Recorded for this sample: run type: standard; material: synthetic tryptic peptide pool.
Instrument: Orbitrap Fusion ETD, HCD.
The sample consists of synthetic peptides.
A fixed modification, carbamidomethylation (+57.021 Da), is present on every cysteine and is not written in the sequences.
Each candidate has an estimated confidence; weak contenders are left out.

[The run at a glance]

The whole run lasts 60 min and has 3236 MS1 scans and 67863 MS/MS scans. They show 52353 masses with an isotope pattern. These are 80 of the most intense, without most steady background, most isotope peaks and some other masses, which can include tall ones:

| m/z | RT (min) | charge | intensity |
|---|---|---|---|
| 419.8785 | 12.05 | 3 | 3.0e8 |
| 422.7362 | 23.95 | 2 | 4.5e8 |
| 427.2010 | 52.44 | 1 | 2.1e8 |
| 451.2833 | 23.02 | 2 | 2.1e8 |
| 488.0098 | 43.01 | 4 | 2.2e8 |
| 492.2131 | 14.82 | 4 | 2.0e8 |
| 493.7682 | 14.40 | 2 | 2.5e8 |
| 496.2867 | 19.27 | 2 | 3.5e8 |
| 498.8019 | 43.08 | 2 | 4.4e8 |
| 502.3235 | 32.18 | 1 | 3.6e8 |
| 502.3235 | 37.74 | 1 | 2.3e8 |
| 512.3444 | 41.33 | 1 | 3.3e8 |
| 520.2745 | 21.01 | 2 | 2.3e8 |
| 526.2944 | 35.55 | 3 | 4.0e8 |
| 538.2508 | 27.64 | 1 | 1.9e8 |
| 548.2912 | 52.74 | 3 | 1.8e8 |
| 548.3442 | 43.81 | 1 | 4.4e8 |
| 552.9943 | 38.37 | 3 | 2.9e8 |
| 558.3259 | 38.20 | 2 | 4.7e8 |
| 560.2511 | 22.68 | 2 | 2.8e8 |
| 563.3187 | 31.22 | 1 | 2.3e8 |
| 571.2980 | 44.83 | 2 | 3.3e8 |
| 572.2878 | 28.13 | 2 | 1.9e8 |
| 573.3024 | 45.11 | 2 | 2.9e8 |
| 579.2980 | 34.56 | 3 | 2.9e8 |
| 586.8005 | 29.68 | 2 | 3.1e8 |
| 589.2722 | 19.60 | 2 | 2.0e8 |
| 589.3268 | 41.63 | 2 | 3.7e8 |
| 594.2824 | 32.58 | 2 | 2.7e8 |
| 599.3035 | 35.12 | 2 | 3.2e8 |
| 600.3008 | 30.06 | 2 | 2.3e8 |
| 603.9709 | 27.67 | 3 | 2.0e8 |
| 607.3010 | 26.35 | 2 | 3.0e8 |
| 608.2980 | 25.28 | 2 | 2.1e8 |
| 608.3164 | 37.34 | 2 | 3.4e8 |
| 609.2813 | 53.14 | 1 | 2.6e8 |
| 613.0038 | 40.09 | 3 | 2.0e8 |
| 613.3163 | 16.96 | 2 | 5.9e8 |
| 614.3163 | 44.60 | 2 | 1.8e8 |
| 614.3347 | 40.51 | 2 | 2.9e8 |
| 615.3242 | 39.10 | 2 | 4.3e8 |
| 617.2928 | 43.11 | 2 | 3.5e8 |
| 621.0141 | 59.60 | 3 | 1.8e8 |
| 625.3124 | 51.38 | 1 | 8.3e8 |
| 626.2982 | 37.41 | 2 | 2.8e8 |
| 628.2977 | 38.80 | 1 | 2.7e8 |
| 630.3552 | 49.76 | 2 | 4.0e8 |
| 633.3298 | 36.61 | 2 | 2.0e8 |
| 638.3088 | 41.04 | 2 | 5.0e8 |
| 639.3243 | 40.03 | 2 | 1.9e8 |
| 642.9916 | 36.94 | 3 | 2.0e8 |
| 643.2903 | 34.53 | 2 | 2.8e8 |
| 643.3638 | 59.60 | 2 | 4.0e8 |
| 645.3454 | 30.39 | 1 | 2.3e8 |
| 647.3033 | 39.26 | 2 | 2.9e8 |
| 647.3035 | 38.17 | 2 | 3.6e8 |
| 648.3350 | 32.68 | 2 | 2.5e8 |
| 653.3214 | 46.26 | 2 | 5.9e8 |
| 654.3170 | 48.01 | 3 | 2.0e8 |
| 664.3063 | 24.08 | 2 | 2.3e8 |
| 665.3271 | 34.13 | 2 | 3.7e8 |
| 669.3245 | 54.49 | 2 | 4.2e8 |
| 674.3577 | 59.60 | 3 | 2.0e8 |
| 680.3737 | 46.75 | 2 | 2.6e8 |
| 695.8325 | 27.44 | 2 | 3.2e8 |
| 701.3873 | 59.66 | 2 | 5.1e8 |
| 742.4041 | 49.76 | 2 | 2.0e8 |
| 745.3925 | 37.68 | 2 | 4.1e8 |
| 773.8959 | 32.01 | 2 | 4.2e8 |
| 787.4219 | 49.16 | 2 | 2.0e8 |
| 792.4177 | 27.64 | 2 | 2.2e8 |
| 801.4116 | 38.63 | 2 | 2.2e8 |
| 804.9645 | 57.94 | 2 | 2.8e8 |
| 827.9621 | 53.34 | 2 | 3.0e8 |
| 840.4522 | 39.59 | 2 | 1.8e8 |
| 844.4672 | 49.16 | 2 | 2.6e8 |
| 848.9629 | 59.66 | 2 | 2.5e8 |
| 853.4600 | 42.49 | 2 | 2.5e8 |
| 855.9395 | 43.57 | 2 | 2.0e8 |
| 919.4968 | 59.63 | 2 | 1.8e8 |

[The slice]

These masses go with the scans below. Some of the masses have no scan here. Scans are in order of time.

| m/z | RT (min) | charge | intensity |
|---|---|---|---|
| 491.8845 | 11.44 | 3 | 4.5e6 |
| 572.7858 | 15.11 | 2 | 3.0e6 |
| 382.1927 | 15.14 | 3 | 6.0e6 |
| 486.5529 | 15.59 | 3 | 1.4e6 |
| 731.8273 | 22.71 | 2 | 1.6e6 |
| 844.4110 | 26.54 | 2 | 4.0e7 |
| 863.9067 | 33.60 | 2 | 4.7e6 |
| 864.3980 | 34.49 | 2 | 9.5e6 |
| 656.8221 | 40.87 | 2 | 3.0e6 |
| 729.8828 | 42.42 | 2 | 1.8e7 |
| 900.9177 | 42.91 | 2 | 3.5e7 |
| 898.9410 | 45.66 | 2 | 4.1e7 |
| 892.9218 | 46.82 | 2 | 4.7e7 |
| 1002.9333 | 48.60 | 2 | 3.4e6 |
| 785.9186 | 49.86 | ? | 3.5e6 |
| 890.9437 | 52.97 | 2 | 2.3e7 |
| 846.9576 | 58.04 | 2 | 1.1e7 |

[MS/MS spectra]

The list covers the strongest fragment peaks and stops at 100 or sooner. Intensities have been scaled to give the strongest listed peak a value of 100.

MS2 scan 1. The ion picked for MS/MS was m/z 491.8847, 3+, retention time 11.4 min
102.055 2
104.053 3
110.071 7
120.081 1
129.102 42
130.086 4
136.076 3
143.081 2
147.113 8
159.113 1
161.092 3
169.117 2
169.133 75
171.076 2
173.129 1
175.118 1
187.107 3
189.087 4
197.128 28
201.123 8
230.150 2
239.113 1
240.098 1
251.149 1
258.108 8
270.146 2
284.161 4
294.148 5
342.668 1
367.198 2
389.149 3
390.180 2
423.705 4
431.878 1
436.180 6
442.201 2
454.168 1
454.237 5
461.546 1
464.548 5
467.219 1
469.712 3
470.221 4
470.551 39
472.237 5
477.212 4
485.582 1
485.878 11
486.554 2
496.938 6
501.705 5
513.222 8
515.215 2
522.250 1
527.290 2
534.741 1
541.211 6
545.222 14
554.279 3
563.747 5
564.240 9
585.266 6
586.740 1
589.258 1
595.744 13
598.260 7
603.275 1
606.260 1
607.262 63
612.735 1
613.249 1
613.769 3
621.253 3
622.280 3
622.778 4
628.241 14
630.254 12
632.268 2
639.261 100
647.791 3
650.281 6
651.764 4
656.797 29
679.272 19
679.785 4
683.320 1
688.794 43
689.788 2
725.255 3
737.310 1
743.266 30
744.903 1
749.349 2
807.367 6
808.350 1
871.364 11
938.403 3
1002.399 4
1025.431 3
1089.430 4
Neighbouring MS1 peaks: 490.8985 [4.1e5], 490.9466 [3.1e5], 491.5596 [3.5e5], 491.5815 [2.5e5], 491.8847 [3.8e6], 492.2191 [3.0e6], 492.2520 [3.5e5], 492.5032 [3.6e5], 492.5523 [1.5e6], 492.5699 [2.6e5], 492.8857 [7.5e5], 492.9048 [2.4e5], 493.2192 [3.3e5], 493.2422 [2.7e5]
Interpretation: PVSTSMKDSSCM[+15.9949]K, 99%
Interpreted peaks: 639.261 = y11(2+); 169.133 = a2; 607.262 = y11-CH4SO(2+); 688.794 = y12(2+); 129.102 = y1-H2O; 470.551 = p-CH4SO(3+); 743.266 = y6; 656.797 = y12-CH4SO(2+); 197.128 = b2; 679.272 = y6-CH4SO; 628.241 = y5; 545.222 = y9(2+); 595.744 = y10(2+); 630.254 = y11-H2O(2+); 871.364 = y7; 485.878 = p-H2O(3+); 564.240 = y5-CH4SO; 513.222 = y9-CH4SO(2+); 147.113 = y1; 436.180 = y7(2+); 807.367 = y7-CH4SO; 541.211 = y4; 585.266 = b6-H2O; 563.747 = y10-CH4SO(2+); 294.148 = y2; 472.237 = b5; 501.705 = y8(2+); 1002.399 = y8; 284.161 = b3; 679.785 = y12-H2O(2+); 189.087 = internal-ST; 130.086 = y1-NH3; 423.705 = b8(2+); 1089.430 = y9; 477.212 = y4-CH4SO; 469.712 = y8-CH4SO(2+); 938.403 = y8-CH4SO; 1025.431 = y9-CH4SO; 161.092 = internal-ST-CO; 187.107 = internal-VS; 725.255 = y6-H2O; 104.053 = imm(M); 230.150 = y2-CH4SO; 390.180 = y3-CH4SO; 367.198 = b4-H2O; 171.076 = internal-ST-H2O; 603.275 = b6; 586.740 = y10-H2O(2+); 159.113 = internal-VS-CO; 737.310 = p(2+); 467.219 = b9(2+)

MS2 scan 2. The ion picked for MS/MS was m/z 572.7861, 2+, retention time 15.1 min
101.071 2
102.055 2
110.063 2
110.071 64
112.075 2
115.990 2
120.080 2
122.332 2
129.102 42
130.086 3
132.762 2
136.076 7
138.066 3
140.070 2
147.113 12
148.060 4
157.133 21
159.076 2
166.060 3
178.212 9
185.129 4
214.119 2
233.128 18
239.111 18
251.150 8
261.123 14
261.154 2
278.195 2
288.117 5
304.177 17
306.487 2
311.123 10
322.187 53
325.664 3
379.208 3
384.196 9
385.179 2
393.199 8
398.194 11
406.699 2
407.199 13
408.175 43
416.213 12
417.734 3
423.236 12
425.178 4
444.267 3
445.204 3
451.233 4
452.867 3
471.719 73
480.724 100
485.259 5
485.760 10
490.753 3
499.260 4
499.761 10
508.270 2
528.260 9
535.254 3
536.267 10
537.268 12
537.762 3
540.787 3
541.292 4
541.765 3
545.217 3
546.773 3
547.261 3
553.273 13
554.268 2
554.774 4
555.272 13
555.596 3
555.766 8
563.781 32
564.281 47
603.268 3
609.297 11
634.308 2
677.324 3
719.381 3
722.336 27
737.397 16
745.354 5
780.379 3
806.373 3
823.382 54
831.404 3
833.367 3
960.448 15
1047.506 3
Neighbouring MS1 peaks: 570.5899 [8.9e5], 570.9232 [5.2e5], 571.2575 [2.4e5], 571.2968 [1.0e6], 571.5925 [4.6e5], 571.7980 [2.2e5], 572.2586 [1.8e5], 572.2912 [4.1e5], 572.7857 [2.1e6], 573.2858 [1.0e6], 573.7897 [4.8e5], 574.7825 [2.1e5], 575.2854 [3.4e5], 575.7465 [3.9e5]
Interpretation: ALHTADKPYE, 80%; or ALHTGEKPYE, 10%
Interpreted peaks (first sequence): 480.724 = y8(2+); 471.719 = y8-H2O(2+); 110.071 = imm(H); 823.382 = y7; 322.187 = b3; 564.281 = p-NH3(2+); 408.175 = y3; 563.781 = p-H2O(2+); 722.336 = y6; 157.133 = a2; 233.128 = internal-PY-CO; 239.111 = internal-HT; 304.177 = b3-H2O; 737.397 = b7; 960.448 = y8; 261.123 = internal-PY; 423.236 = b4; 537.268 = y9(2+); 416.213 = internal-TADK; 609.297 = b6; 311.123 = y2; 536.267 = y4; 528.260 = y9-H2O(2+); 251.150 = internal-LH; 136.076 = imm(Y); 288.117 = internal-TAD; 499.260 = b9(2+); 148.060 = y1; 425.178 = internal-HTAD; 185.129 = b2; 490.753 = b9-NH3(2+); 537.762 = y9(2+)+i; 719.381 = b7-H2O; 417.734 = b8(2+); 102.055 = imm(E)

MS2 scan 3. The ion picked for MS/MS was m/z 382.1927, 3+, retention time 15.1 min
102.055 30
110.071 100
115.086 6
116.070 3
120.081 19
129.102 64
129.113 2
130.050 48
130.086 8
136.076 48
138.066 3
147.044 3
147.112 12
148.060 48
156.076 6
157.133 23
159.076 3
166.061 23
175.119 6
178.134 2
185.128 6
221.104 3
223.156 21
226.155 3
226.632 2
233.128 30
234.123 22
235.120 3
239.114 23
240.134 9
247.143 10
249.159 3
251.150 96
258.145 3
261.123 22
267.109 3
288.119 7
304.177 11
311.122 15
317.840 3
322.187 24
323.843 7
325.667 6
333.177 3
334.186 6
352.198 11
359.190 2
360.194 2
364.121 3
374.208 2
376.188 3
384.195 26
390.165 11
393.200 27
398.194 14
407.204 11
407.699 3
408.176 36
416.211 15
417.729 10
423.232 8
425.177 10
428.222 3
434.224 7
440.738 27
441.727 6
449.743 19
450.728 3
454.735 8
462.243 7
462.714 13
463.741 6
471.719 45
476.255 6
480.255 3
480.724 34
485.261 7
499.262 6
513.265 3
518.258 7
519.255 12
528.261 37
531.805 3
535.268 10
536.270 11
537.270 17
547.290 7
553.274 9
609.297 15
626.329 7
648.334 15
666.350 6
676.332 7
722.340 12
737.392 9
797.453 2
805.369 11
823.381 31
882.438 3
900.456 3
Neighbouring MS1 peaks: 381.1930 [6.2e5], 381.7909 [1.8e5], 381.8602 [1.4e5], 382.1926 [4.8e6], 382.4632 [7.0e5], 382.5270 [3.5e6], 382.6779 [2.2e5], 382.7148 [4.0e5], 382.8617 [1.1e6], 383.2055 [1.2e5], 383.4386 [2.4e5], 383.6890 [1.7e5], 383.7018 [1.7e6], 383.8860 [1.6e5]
Interpretation: ALHTADKPYE, 50%; or ALHTGEKPYE, 40%
Interpreted peaks (first sequence): 110.071 = imm(H); 251.150 = internal-LH; 136.076 = imm(Y); 130.050 = y1-H2O; 148.060 = y1; 471.719 = y8-H2O(2+); 528.261 = y9-H2O(2+); 408.176 = y3; 480.724 = y8(2+); 823.381 = y7; 102.055 = imm(E); 233.128 = internal-PY-CO; 322.187 = b3; 239.114 = internal-HT; 157.133 = a2; 261.123 = internal-PY; 223.156 = internal-LH-CO; 537.270 = y9(2+); 609.297 = b6; 311.122 = y2; 416.211 = internal-TADK; 722.340 = y6; 352.198 = internal-LHT; 390.165 = y3-H2O; 805.369 = y7-H2O; 536.270 = y4; 304.177 = b3-H2O; 425.177 = internal-HTAD; 417.729 = b8(2+); 737.392 = b7; 423.232 = b4; 288.119 = internal-TAD; 518.258 = y4-H2O; 499.262 = b9(2+); 334.186 = internal-LHT-H2O; 185.128 = b2; 226.155 = internal-KP; 221.104 = internal-HT-H2O; 376.188 = p-H2O(3+); 360.194 = b7-H2O(2+)

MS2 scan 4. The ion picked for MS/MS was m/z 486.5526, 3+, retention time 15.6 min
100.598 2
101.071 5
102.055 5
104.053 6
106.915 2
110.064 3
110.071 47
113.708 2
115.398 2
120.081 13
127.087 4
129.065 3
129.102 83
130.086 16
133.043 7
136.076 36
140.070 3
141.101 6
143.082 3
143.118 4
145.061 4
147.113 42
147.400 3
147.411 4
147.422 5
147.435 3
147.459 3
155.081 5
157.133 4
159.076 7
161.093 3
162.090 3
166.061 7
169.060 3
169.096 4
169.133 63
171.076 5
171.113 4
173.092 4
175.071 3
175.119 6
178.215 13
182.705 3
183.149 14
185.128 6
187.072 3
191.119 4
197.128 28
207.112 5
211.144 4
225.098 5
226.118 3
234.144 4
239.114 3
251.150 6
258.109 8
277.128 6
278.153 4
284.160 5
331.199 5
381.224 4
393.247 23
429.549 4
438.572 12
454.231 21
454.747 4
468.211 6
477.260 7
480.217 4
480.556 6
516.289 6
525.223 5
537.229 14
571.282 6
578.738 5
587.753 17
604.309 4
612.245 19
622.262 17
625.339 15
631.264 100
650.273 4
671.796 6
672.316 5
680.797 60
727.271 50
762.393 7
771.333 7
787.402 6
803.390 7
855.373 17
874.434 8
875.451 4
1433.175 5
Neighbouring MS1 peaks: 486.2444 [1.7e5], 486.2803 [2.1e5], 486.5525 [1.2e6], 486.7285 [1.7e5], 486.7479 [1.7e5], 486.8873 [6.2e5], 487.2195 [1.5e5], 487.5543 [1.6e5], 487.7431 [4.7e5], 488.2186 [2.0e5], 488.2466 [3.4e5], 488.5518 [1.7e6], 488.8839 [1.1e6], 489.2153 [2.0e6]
Relative to scan 1, the neutral mass is about 16.00 Da lighter. Recurring here: scan 1's b2, b3 and y1. Moved by the same mass: that scan's y2 to 278.153, y4 to 525.223, y5 to 612.245, y6 to 727.271, y7 to 855.373.
Interpretation: PVSTSMKDSSCMK, 99%
Interpreted peaks: 631.264 = y11(2+); 129.102 = y1-H2O; 169.133 = a2; 680.797 = y12(2+); 727.271 = y6; 147.113 = y1; 197.128 = b2; 454.231 = b5-H2O; 612.245 = y5; 855.373 = y7; 587.753 = y10(2+); 622.262 = y11-H2O(2+); 130.086 = y1-NH3; 537.229 = y9(2+); 133.043 = imm(C(cam)); 104.053 = imm(M); 671.796 = y12-H2O(2+); 480.556 = p-H2O(3+); 525.223 = y4; 578.738 = y10-H2O(2+); 284.160 = b3; 278.153 = y2; 175.071 = internal-SS

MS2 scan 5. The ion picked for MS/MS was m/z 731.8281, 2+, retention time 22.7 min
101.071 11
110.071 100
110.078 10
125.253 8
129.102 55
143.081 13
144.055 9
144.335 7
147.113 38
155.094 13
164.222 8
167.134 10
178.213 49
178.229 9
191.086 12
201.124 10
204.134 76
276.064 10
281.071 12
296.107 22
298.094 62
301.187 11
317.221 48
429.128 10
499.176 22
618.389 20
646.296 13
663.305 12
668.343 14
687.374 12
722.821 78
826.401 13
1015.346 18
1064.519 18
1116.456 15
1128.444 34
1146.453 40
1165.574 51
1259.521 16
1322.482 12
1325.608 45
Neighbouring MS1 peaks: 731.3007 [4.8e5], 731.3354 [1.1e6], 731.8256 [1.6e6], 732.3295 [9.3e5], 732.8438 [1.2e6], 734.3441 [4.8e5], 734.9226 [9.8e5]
Interpretation: HCTDTDDTSLLGK, 99%
Interpreted peaks: 110.071 = imm(H); 722.821 = p-H2O(2+); 204.134 = y2; 298.094 = b2; 129.102 = y1-H2O; 1165.574 = y11; 317.221 = y3; 1325.608 = y12; 1146.453 = b10; 147.113 = y1; 1128.444 = b10-H2O; 618.389 = y6; 1015.346 = b9-H2O; 1064.519 = y10; 1259.521 = b11; 663.305 = y12(2+); 301.187 = y6-NH3(2+); 201.124 = internal-SL

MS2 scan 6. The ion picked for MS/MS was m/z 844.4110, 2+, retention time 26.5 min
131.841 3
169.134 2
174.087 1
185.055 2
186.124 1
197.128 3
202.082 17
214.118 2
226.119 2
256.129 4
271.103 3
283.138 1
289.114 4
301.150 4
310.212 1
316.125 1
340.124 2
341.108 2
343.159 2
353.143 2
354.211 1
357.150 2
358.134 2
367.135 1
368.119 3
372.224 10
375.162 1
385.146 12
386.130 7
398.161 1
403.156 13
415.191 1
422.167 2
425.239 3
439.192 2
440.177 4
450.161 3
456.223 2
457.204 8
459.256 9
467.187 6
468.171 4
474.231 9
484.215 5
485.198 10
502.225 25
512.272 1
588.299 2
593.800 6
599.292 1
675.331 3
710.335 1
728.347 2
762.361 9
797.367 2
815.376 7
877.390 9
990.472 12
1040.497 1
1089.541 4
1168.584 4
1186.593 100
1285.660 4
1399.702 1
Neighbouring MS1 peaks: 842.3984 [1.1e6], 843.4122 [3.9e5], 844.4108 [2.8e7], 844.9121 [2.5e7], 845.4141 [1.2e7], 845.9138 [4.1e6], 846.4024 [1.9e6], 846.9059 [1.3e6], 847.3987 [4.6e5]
Interpretation: SNSNVPVLDSSESPQK, 99%
Interpreted peaks: 1186.593 = y11; 502.225 = b5; 202.082 = b2; 403.156 = b4; 385.146 = b4-H2O; 990.472 = y9; 485.198 = b5-NH3; 372.224 = y3; 877.390 = y8; 459.256 = y4; 762.361 = y7; 474.231 = a5; 386.130 = b4-NH3; 593.800 = y11(2+); 484.215 = b5-H2O; 289.114 = b3; 1089.541 = y10; 301.150 = internal-SNV; 1285.660 = y12; 1168.584 = y11-H2O; 425.239 = internal-PVLD; 675.331 = y6; 197.128 = internal-VP; 271.103 = b3-H2O; 169.134 = internal-VP-CO; 588.299 = y5; 226.119 = internal-PQ; 214.118 = internal-NV; 185.055 = b2-NH3; 186.124 = internal-NV-CO; 375.162 = a4; 512.272 = internal-PVLDS; 310.212 = internal-PVL; 283.138 = internal-SNV-H2O; 1399.702 = y13; 415.191 = internal-NSNV; 174.087 = a2; 354.211 = y3-H2O; 316.125 = internal-NSN

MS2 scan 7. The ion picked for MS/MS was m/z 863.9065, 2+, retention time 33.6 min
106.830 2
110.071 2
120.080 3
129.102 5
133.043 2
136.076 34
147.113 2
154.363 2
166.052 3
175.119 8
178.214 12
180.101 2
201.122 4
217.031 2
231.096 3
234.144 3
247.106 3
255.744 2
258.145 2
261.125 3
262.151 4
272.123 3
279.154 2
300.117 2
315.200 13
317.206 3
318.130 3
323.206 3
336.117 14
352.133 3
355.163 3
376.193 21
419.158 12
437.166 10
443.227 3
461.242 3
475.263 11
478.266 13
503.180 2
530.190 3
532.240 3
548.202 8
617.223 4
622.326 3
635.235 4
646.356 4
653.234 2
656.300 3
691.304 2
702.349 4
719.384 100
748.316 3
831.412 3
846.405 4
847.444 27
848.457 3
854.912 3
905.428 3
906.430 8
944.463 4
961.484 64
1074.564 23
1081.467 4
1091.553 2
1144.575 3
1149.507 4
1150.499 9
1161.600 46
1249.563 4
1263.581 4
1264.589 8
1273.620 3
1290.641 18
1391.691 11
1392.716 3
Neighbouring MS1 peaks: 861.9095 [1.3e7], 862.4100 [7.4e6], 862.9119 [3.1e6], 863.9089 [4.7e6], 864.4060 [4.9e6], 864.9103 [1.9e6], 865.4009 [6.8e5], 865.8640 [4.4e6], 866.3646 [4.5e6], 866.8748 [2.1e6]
Interpretation: DGYTESLNQPFVNSR, 99%
Interpreted peaks: 719.384 = y6; 961.484 = y8; 1161.600 = y10; 136.076 = imm(Y); 847.444 = y7; 1074.564 = y9; 376.193 = y3; 1290.641 = y11; 336.117 = b3; 419.158 = b4-H2O; 475.263 = y4; 1391.691 = y12; 437.166 = b4; 175.119 = y1; 548.202 = b5-H2O; 262.151 = y2; 702.349 = y6-NH3; 201.122 = internal-SL; 944.463 = y8-NH3; 635.235 = b6-H2O; 748.316 = b7-H2O; 120.080 = imm(F); 318.130 = internal-TES; 622.326 = y5; 1144.575 = y10-NH3; 1392.716 = y12+i; 848.457 = y7+i; 1273.620 = y11-NH3; 443.227 = internal-SLNQ; 231.096 = internal-TE; 653.234 = b6; 300.117 = internal-TES-H2O

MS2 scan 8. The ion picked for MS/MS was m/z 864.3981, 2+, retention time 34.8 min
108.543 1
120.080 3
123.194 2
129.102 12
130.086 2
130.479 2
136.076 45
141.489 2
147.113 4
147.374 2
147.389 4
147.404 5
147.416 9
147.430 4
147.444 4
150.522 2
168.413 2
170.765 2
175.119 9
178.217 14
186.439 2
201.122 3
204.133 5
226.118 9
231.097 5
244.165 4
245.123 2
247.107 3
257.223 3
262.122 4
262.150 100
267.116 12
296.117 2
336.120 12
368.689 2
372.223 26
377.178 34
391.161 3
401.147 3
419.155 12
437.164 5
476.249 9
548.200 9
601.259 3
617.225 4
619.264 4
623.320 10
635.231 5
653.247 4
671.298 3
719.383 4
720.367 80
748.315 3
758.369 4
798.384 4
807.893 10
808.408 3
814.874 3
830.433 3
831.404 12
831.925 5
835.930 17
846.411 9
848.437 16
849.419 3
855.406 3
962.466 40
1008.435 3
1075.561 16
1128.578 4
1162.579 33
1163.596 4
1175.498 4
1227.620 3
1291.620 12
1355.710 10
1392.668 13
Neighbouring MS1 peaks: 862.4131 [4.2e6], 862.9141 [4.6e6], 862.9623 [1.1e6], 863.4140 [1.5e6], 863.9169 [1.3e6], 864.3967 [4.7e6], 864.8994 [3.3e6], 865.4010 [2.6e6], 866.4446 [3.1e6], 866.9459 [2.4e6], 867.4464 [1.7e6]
Against scan 7, this peptide measures about 0.98 Da heavier. Recurring here: scan 7's b3, b4, b6, y1 and y2. Moved by the same mass: that scan's y3 to 377.178, y4 to 476.249, y5 to 623.320, y6 to 720.367, y7 to 848.437.
Interpretation: DGYTESLNQPFVN[+0.9840]SR, 99%
Interpreted peaks: 262.150 = y2; 720.367 = y6; 136.076 = imm(Y); 962.466 = y8; 377.178 = y3; 1162.579 = y10; 848.437 = y7; 1075.561 = y9; 1392.668 = y12; 336.120 = b3; 1291.620 = y11; 831.404 = y7-NH3; 419.155 = b4-H2O; 623.320 = y5; 226.118 = internal-QP; 476.249 = y4; 548.200 = b5-H2O; 175.119 = y1; 231.097 = internal-TE; 635.231 = b6-H2O; 437.164 = b4; 1163.596 = y10+i; 653.247 = b6; 798.384 = y14-NH3(2+); 120.080 = imm(F); 748.315 = b7-H2O; 830.433 = y7-H2O; 201.122 = internal-SL; 855.406 = p-H2O(2+); 1008.435 = b9; 245.123 = y2-NH3

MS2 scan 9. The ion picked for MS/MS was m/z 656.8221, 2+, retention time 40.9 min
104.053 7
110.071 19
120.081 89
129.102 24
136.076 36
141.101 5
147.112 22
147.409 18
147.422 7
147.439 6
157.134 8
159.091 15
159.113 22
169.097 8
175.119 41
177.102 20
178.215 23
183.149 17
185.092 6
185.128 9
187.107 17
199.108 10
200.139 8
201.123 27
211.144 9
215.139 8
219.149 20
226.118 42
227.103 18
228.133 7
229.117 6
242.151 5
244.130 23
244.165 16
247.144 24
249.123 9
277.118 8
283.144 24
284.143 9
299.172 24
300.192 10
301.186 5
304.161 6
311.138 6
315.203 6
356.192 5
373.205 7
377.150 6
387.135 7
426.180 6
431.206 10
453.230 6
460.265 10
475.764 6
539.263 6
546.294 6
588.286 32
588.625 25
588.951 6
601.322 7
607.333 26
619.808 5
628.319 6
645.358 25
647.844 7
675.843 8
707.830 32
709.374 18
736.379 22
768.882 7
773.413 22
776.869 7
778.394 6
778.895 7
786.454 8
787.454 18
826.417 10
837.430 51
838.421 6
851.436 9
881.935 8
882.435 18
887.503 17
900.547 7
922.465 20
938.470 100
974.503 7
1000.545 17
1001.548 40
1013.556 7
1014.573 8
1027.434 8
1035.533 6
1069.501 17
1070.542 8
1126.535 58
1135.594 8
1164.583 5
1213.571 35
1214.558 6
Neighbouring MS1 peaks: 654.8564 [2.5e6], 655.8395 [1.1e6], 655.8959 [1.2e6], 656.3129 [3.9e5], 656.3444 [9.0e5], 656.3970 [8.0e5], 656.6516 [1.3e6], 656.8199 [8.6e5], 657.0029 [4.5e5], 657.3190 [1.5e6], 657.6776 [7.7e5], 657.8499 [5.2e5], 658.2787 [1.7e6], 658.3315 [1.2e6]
Interpretation: VSGMTTEFWVR, 99%
Interpreted peaks: 938.470 = y7; 120.081 = imm(F); 1126.535 = y9; 837.430 = y6; 226.118 = b3-H2O; 175.119 = y1; 1213.571 = y10; 607.333 = y4; 244.130 = b3; 736.379 = y5; 159.113 = a2; 1069.501 = y8; 187.107 = b2; 159.091 = imm(W); 460.265 = y3; 169.097 = b2-H2O; 104.053 = imm(M); 1214.558 = y10+i; 838.421 = y6+i; 377.150 = internal-SGMT

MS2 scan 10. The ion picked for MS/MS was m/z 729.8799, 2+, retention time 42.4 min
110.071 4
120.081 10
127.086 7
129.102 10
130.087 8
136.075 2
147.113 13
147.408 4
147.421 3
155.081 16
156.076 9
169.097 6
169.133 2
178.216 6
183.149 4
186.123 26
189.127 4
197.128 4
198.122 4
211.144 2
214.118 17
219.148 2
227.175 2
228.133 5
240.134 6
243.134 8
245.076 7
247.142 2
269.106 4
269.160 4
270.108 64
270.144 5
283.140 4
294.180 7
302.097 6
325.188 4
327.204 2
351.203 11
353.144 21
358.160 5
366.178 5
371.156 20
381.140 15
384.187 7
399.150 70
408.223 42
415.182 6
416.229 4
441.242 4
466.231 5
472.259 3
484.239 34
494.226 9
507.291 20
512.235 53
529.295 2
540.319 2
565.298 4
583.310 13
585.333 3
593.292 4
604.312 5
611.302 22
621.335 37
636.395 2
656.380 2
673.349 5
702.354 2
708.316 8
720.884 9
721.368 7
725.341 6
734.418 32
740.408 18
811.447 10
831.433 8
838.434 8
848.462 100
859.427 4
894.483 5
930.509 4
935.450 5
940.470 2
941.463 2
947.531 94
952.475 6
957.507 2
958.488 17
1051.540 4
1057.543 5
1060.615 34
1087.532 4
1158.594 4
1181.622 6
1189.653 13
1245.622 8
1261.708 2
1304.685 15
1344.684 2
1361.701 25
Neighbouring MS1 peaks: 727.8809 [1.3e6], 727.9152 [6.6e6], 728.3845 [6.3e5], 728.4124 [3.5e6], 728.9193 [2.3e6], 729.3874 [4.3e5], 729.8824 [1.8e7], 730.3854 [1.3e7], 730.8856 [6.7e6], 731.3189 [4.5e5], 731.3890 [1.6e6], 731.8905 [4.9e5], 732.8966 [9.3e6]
Interpretation: NVSTVM[+15.9949]APNLFLH, 90%
Interpreted peaks: 484.239 = b5-NH3; 186.123 = a2; 740.408 = y6; 958.488 = y8; 214.118 = b2; 811.447 = y7; 120.081 = imm(F); 156.076 = y1; 1245.622 = y11; 384.187 = b4-H2O; 721.368 = p-NH3(2+); 1181.622 = y11-CH4SO; 1057.543 = y9; 894.483 = y8-CH4SO; 1158.594 = y10; 416.229 = y3; 269.160 = y2; 283.140 = b3-H2O; 110.071 = imm(H); 1344.684 = y12; 941.463 = y8-NH3

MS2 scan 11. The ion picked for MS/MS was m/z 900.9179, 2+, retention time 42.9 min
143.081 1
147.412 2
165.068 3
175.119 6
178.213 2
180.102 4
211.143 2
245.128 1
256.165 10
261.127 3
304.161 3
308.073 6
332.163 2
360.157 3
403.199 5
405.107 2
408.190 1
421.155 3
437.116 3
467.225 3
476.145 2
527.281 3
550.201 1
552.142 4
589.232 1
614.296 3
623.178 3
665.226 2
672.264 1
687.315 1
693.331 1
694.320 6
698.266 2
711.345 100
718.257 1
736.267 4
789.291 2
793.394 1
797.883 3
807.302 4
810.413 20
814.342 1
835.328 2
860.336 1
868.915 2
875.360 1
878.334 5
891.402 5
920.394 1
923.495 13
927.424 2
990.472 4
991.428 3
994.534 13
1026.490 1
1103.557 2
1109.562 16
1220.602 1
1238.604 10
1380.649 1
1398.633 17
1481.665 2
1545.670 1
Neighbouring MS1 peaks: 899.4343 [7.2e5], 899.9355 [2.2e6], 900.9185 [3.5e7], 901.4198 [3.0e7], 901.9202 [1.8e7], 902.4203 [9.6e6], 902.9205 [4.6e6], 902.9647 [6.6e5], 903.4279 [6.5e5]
Interpretation: AALM[+15.9949]CEDALVPFYER, 99%
Interpreted peaks: 711.345 = y5; 810.413 = y6; 1398.633 = y11; 1109.562 = y9; 994.534 = y8; 923.495 = y7; 256.165 = b3; 1238.604 = y10; 175.119 = y1; 308.073 = internal-M[+15.9949]C; 694.320 = y5-NH3; 878.334 = b8; 403.199 = b4; 807.302 = b7; 552.142 = internal-M[+15.9949]CED; 467.225 = y3; 261.127 = internal-LM[+15.9949]; 991.428 = b9; 614.296 = y4; 304.161 = y2; 421.155 = internal-LM[+15.9949]C; 437.116 = internal-M[+15.9949]CE; 1481.665 = y12-CH4SO; 476.145 = internal-CEDA; 405.107 = internal-CED; 332.163 = internal-ALM[+15.9949]; 927.424 = b9-CH4SO; 789.291 = b7-H2O; 868.915 = p-CH4SO(2+); 550.201 = internal-LM[+15.9949]CE; 1026.490 = b10-CH4SO; 814.342 = b8-CH4SO; 143.081 = b2; 245.128 = internal-PF; 693.331 = y5-H2O; 1545.670 = y12; 408.190 = internal-PFY; 793.394 = y6-NH3; 1220.602 = y10-H2O

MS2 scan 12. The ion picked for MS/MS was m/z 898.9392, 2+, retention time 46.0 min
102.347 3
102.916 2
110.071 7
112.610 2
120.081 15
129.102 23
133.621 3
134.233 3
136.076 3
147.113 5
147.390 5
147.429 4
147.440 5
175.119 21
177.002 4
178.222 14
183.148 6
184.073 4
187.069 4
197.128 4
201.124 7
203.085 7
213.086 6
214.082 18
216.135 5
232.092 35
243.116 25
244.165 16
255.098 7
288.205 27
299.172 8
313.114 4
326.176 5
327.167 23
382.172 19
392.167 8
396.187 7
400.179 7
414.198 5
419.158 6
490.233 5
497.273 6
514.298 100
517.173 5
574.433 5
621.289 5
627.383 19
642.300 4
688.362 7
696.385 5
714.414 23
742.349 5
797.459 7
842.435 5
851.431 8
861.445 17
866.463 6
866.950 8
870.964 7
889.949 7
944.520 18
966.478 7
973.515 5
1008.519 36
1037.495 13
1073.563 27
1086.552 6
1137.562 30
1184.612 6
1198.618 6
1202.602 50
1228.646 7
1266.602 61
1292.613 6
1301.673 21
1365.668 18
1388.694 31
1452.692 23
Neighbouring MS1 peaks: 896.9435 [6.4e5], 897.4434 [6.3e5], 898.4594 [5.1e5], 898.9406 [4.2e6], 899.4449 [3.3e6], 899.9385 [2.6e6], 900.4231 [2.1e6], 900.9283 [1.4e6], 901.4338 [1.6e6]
Interpretation: SGSLSVEEFM[+15.9949]SLPELR, 99%
Interpreted peaks: 514.298 = y4; 1266.602 = y10; 1202.602 = y10-CH4SO; 1008.519 = y8; 232.092 = b3; 1388.694 = y12-CH4SO; 1137.562 = y9; 1073.563 = y9-CH4SO; 288.205 = y2; 714.414 = y6; 327.167 = b4-H2O; 1452.692 = y12; 175.119 = y1; 1301.673 = y11-CH4SO; 627.383 = y5; 214.082 = b3-H2O; 1365.668 = y11; 944.520 = y8-CH4SO; 861.445 = y7; 120.081 = imm(F); 866.950 = p-CH4SO(2+); 797.459 = y7-CH4SO; 201.124 = internal-SL; 497.273 = y4-NH3; 414.198 = b5-H2O; 642.300 = b7-H2O

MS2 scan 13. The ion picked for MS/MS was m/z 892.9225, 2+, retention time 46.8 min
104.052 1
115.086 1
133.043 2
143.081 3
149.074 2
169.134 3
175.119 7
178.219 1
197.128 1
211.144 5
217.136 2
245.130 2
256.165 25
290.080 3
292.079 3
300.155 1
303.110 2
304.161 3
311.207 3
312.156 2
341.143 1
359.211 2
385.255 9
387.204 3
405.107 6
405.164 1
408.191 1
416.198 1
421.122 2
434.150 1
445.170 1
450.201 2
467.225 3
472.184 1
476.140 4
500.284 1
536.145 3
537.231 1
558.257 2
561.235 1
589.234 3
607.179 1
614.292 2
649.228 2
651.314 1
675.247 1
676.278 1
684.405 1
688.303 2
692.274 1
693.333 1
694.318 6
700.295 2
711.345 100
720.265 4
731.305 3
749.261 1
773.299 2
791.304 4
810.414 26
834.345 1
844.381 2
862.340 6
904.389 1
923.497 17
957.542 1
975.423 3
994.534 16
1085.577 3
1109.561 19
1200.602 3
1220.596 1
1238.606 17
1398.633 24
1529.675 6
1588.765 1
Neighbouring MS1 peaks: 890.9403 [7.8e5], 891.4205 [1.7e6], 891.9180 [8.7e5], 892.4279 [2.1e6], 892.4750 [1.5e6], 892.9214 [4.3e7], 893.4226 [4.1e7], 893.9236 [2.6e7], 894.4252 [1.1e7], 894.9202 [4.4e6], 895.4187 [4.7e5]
Against scan 11, this peptide measures about 15.99 Da lighter. The peaks in common include that scan's y4, y5, y6, y7, y8, y9, y10 and y11. Shifted by that mass: that scan's b4 to 387.204, b7 to 791.304, b8 to 862.340, b9 to 975.423, y12 to 1529.675.
Interpretation: AALMCEDALVPFYER, 99%
Interpreted peaks: 711.345 = y5; 810.414 = y6; 256.165 = b3; 1398.633 = y11; 1109.561 = y9; 923.497 = y7; 1238.606 = y10; 994.534 = y8; 175.119 = y1; 1529.675 = y12; 405.107 = internal-CED; 694.318 = y5-NH3; 862.340 = b8; 791.304 = b7; 476.140 = internal-CEDA; 169.134 = internal-VP-CO; 292.079 = internal-MC; 304.161 = y2; 536.145 = internal-MCED; 290.080 = internal-CE; 387.204 = b4; 467.225 = y3; 975.423 = b9; 143.081 = b2; 245.130 = internal-LM; 614.292 = y4; 217.136 = internal-LM-CO; 773.299 = b7-H2O; 133.043 = imm(C(cam)); 359.211 = a4; 421.122 = internal-MCE; 450.201 = y3-NH3; 537.231 = internal-PFYE; 1220.596 = y10-H2O; 405.164 = internal-LMC; 834.345 = a8; 408.191 = internal-PFY; 104.052 = imm(M); 693.333 = y5-H2O; 115.086 = a2; 300.155 = internal-DAL; 676.278 = b6; 197.128 = internal-VP

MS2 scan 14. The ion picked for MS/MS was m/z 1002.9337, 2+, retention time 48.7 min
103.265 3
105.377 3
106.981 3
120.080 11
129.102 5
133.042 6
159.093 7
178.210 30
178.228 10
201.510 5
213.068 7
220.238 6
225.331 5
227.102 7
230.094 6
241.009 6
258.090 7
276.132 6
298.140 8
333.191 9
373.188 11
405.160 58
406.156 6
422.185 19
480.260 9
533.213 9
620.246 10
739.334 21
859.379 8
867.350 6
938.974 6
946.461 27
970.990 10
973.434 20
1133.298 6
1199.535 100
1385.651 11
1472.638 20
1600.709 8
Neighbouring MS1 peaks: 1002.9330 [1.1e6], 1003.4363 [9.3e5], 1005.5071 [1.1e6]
Interpretation: CPFQSWPEAYGSDFWK, 99%
Interpreted peaks: 1199.535 = y10; 405.160 = b3; 739.334 = y6; 973.434 = y8; 1472.638 = y12; 120.080 = imm(F); 373.188 = internal-PFQ; 620.246 = b5; 480.260 = y3; 333.191 = y2; 533.213 = b4; 298.140 = internal-PEA; 1600.709 = y13; 227.102 = internal-PE; 258.090 = b2; 159.093 = imm(W); 230.094 = a2; 276.132 = internal-FQ; 406.156 = b3+i; 133.042 = a1; 129.102 = y1-H2O

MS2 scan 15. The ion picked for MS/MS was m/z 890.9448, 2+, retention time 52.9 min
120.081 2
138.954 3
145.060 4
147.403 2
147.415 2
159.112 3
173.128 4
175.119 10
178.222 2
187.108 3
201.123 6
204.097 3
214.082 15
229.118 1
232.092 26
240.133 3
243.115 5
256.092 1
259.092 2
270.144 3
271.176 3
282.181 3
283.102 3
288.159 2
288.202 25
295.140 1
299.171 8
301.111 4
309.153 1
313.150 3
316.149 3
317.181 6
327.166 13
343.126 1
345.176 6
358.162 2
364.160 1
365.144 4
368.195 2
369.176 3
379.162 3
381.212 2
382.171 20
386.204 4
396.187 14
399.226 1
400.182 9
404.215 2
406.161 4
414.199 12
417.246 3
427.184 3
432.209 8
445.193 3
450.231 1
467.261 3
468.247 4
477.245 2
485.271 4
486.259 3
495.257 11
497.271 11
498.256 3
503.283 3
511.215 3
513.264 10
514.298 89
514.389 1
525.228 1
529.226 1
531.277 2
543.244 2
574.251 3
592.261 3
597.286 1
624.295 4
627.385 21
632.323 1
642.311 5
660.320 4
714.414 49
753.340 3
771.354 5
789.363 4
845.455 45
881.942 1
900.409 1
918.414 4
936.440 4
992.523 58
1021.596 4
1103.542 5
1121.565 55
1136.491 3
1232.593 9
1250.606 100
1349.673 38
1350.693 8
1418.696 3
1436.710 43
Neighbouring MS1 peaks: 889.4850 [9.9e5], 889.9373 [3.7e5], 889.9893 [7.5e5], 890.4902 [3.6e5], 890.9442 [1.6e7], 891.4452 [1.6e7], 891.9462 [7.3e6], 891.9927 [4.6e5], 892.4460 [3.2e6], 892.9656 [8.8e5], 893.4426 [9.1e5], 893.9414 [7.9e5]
Relative to scan 12, the neutral mass is about 15.99 Da lighter. Recurring here: that scan's b3, y1, y2, y4, y5 and y6. Moved by the same mass: scan 12's y7 to 845.455, y8 to 992.523, y9 to 1121.565, y10 to 1250.606, y11 to 1349.673.
Interpretation: SGSLSVEEFMSLPELR, 99%
Interpreted peaks: 1250.606 = y10; 514.298 = y4; 992.523 = y8; 1121.565 = y9; 714.414 = y6; 845.455 = y7; 1436.710 = y12; 1349.673 = y11; 232.092 = b3; 288.202 = y2; 627.385 = y5; 214.082 = b3-H2O; 327.166 = b4-H2O; 414.199 = b5-H2O; 497.271 = y4-NH3; 175.119 = y1; 513.264 = b6-H2O; 1232.593 = y10-H2O; 432.209 = b5; 1350.693 = y11+i; 345.176 = b4; 317.181 = a4; 201.123 = internal-SL; 642.311 = b7-H2O; 771.354 = b8-H2O; 145.060 = b2; 789.363 = b8; 660.320 = b7; 173.128 = internal-SL-CO; 918.414 = b9-H2O; 406.161 = internal-EEF; 1418.696 = y12-H2O; 270.144 = internal-SLS-H2O; 204.097 = a3; 417.246 = y3; 445.193 = internal-SVEE; 159.112 = internal-SV-CO; 503.283 = a6; 1136.491 = b11-H2O; 271.176 = y2-NH3; 316.149 = internal-SVE; 187.108 = internal-SV; 531.277 = b6; 259.092 = internal-EE; 120.081 = imm(F); 358.162 = internal-VEE; 404.215 = a5; 288.159 = internal-SLS; 229.118 = internal-VE; 632.323 = a7; 881.942 = p-H2O(2+)

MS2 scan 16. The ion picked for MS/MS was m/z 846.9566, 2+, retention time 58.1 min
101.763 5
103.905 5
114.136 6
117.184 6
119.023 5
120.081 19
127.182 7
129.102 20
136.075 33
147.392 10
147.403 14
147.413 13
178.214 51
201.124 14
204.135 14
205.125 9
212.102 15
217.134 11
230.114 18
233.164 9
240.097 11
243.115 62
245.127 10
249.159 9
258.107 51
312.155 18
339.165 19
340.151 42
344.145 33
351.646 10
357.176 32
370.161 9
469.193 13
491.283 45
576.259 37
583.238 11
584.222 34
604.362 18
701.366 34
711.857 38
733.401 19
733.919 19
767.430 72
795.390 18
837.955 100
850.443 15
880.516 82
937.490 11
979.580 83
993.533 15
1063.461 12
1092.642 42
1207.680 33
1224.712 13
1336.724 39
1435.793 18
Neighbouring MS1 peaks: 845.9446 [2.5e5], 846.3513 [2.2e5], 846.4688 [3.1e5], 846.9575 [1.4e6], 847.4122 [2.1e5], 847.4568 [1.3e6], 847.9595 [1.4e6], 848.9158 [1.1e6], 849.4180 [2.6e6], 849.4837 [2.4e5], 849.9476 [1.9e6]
Interpretation: QEVEDIVIYLSSLGK, 99%
Interpreted peaks: 837.955 = p-H2O(2+); 979.580 = y9; 880.516 = y8; 767.430 = y7; 258.107 = b2; 491.283 = y5; 1092.642 = y10; 340.151 = b3-NH3; 1336.724 = y12; 584.222 = b5-NH3; 344.145 = internal-VED; 136.075 = imm(Y); 1207.680 = y11; 357.176 = b3; 129.102 = y1-H2O; 339.165 = b3-H2O; 604.362 = y6; 1435.793 = y13; 795.390 = b7-H2O; 230.114 = a2; 204.135 = y2; 201.124 = internal-LS; 469.193 = b4-NH3; 240.097 = b2-H2O; 583.238 = b5-H2O

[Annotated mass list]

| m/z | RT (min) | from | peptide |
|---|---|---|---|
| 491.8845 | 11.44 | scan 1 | PVSTSMKDSSCM[+15.9949]K |
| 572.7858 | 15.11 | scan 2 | ALHTADKPYE (uncertain) |
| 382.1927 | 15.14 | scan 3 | ALHTADKPYE (uncertain) |
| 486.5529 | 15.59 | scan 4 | PVSTSMKDSSCMK |
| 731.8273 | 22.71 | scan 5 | HCTDTDDTSLLGK |
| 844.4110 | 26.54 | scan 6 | SNSNVPVLDSSESPQK |
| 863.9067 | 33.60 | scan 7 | DGYTESLNQPFVNSR |
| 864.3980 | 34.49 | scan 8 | DGYTESLNQPFVN[+0.9840]SR |
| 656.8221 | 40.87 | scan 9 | VSGMTTEFWVR |
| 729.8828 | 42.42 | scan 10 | NVSTVM[+15.9949]APNLFLH |
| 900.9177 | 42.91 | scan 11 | AALM[+15.9949]CEDALVPFYER |
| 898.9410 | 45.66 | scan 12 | SGSLSVEEFM[+15.9949]SLPELR |
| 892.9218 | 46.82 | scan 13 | AALMCEDALVPFYER |
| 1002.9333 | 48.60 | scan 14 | CPFQSWPEAYGSDFWK |
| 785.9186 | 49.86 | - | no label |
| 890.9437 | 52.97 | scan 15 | SGSLSVEEFMSLPELR |
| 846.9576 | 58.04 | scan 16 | QEVEDIVIYLSSLGK |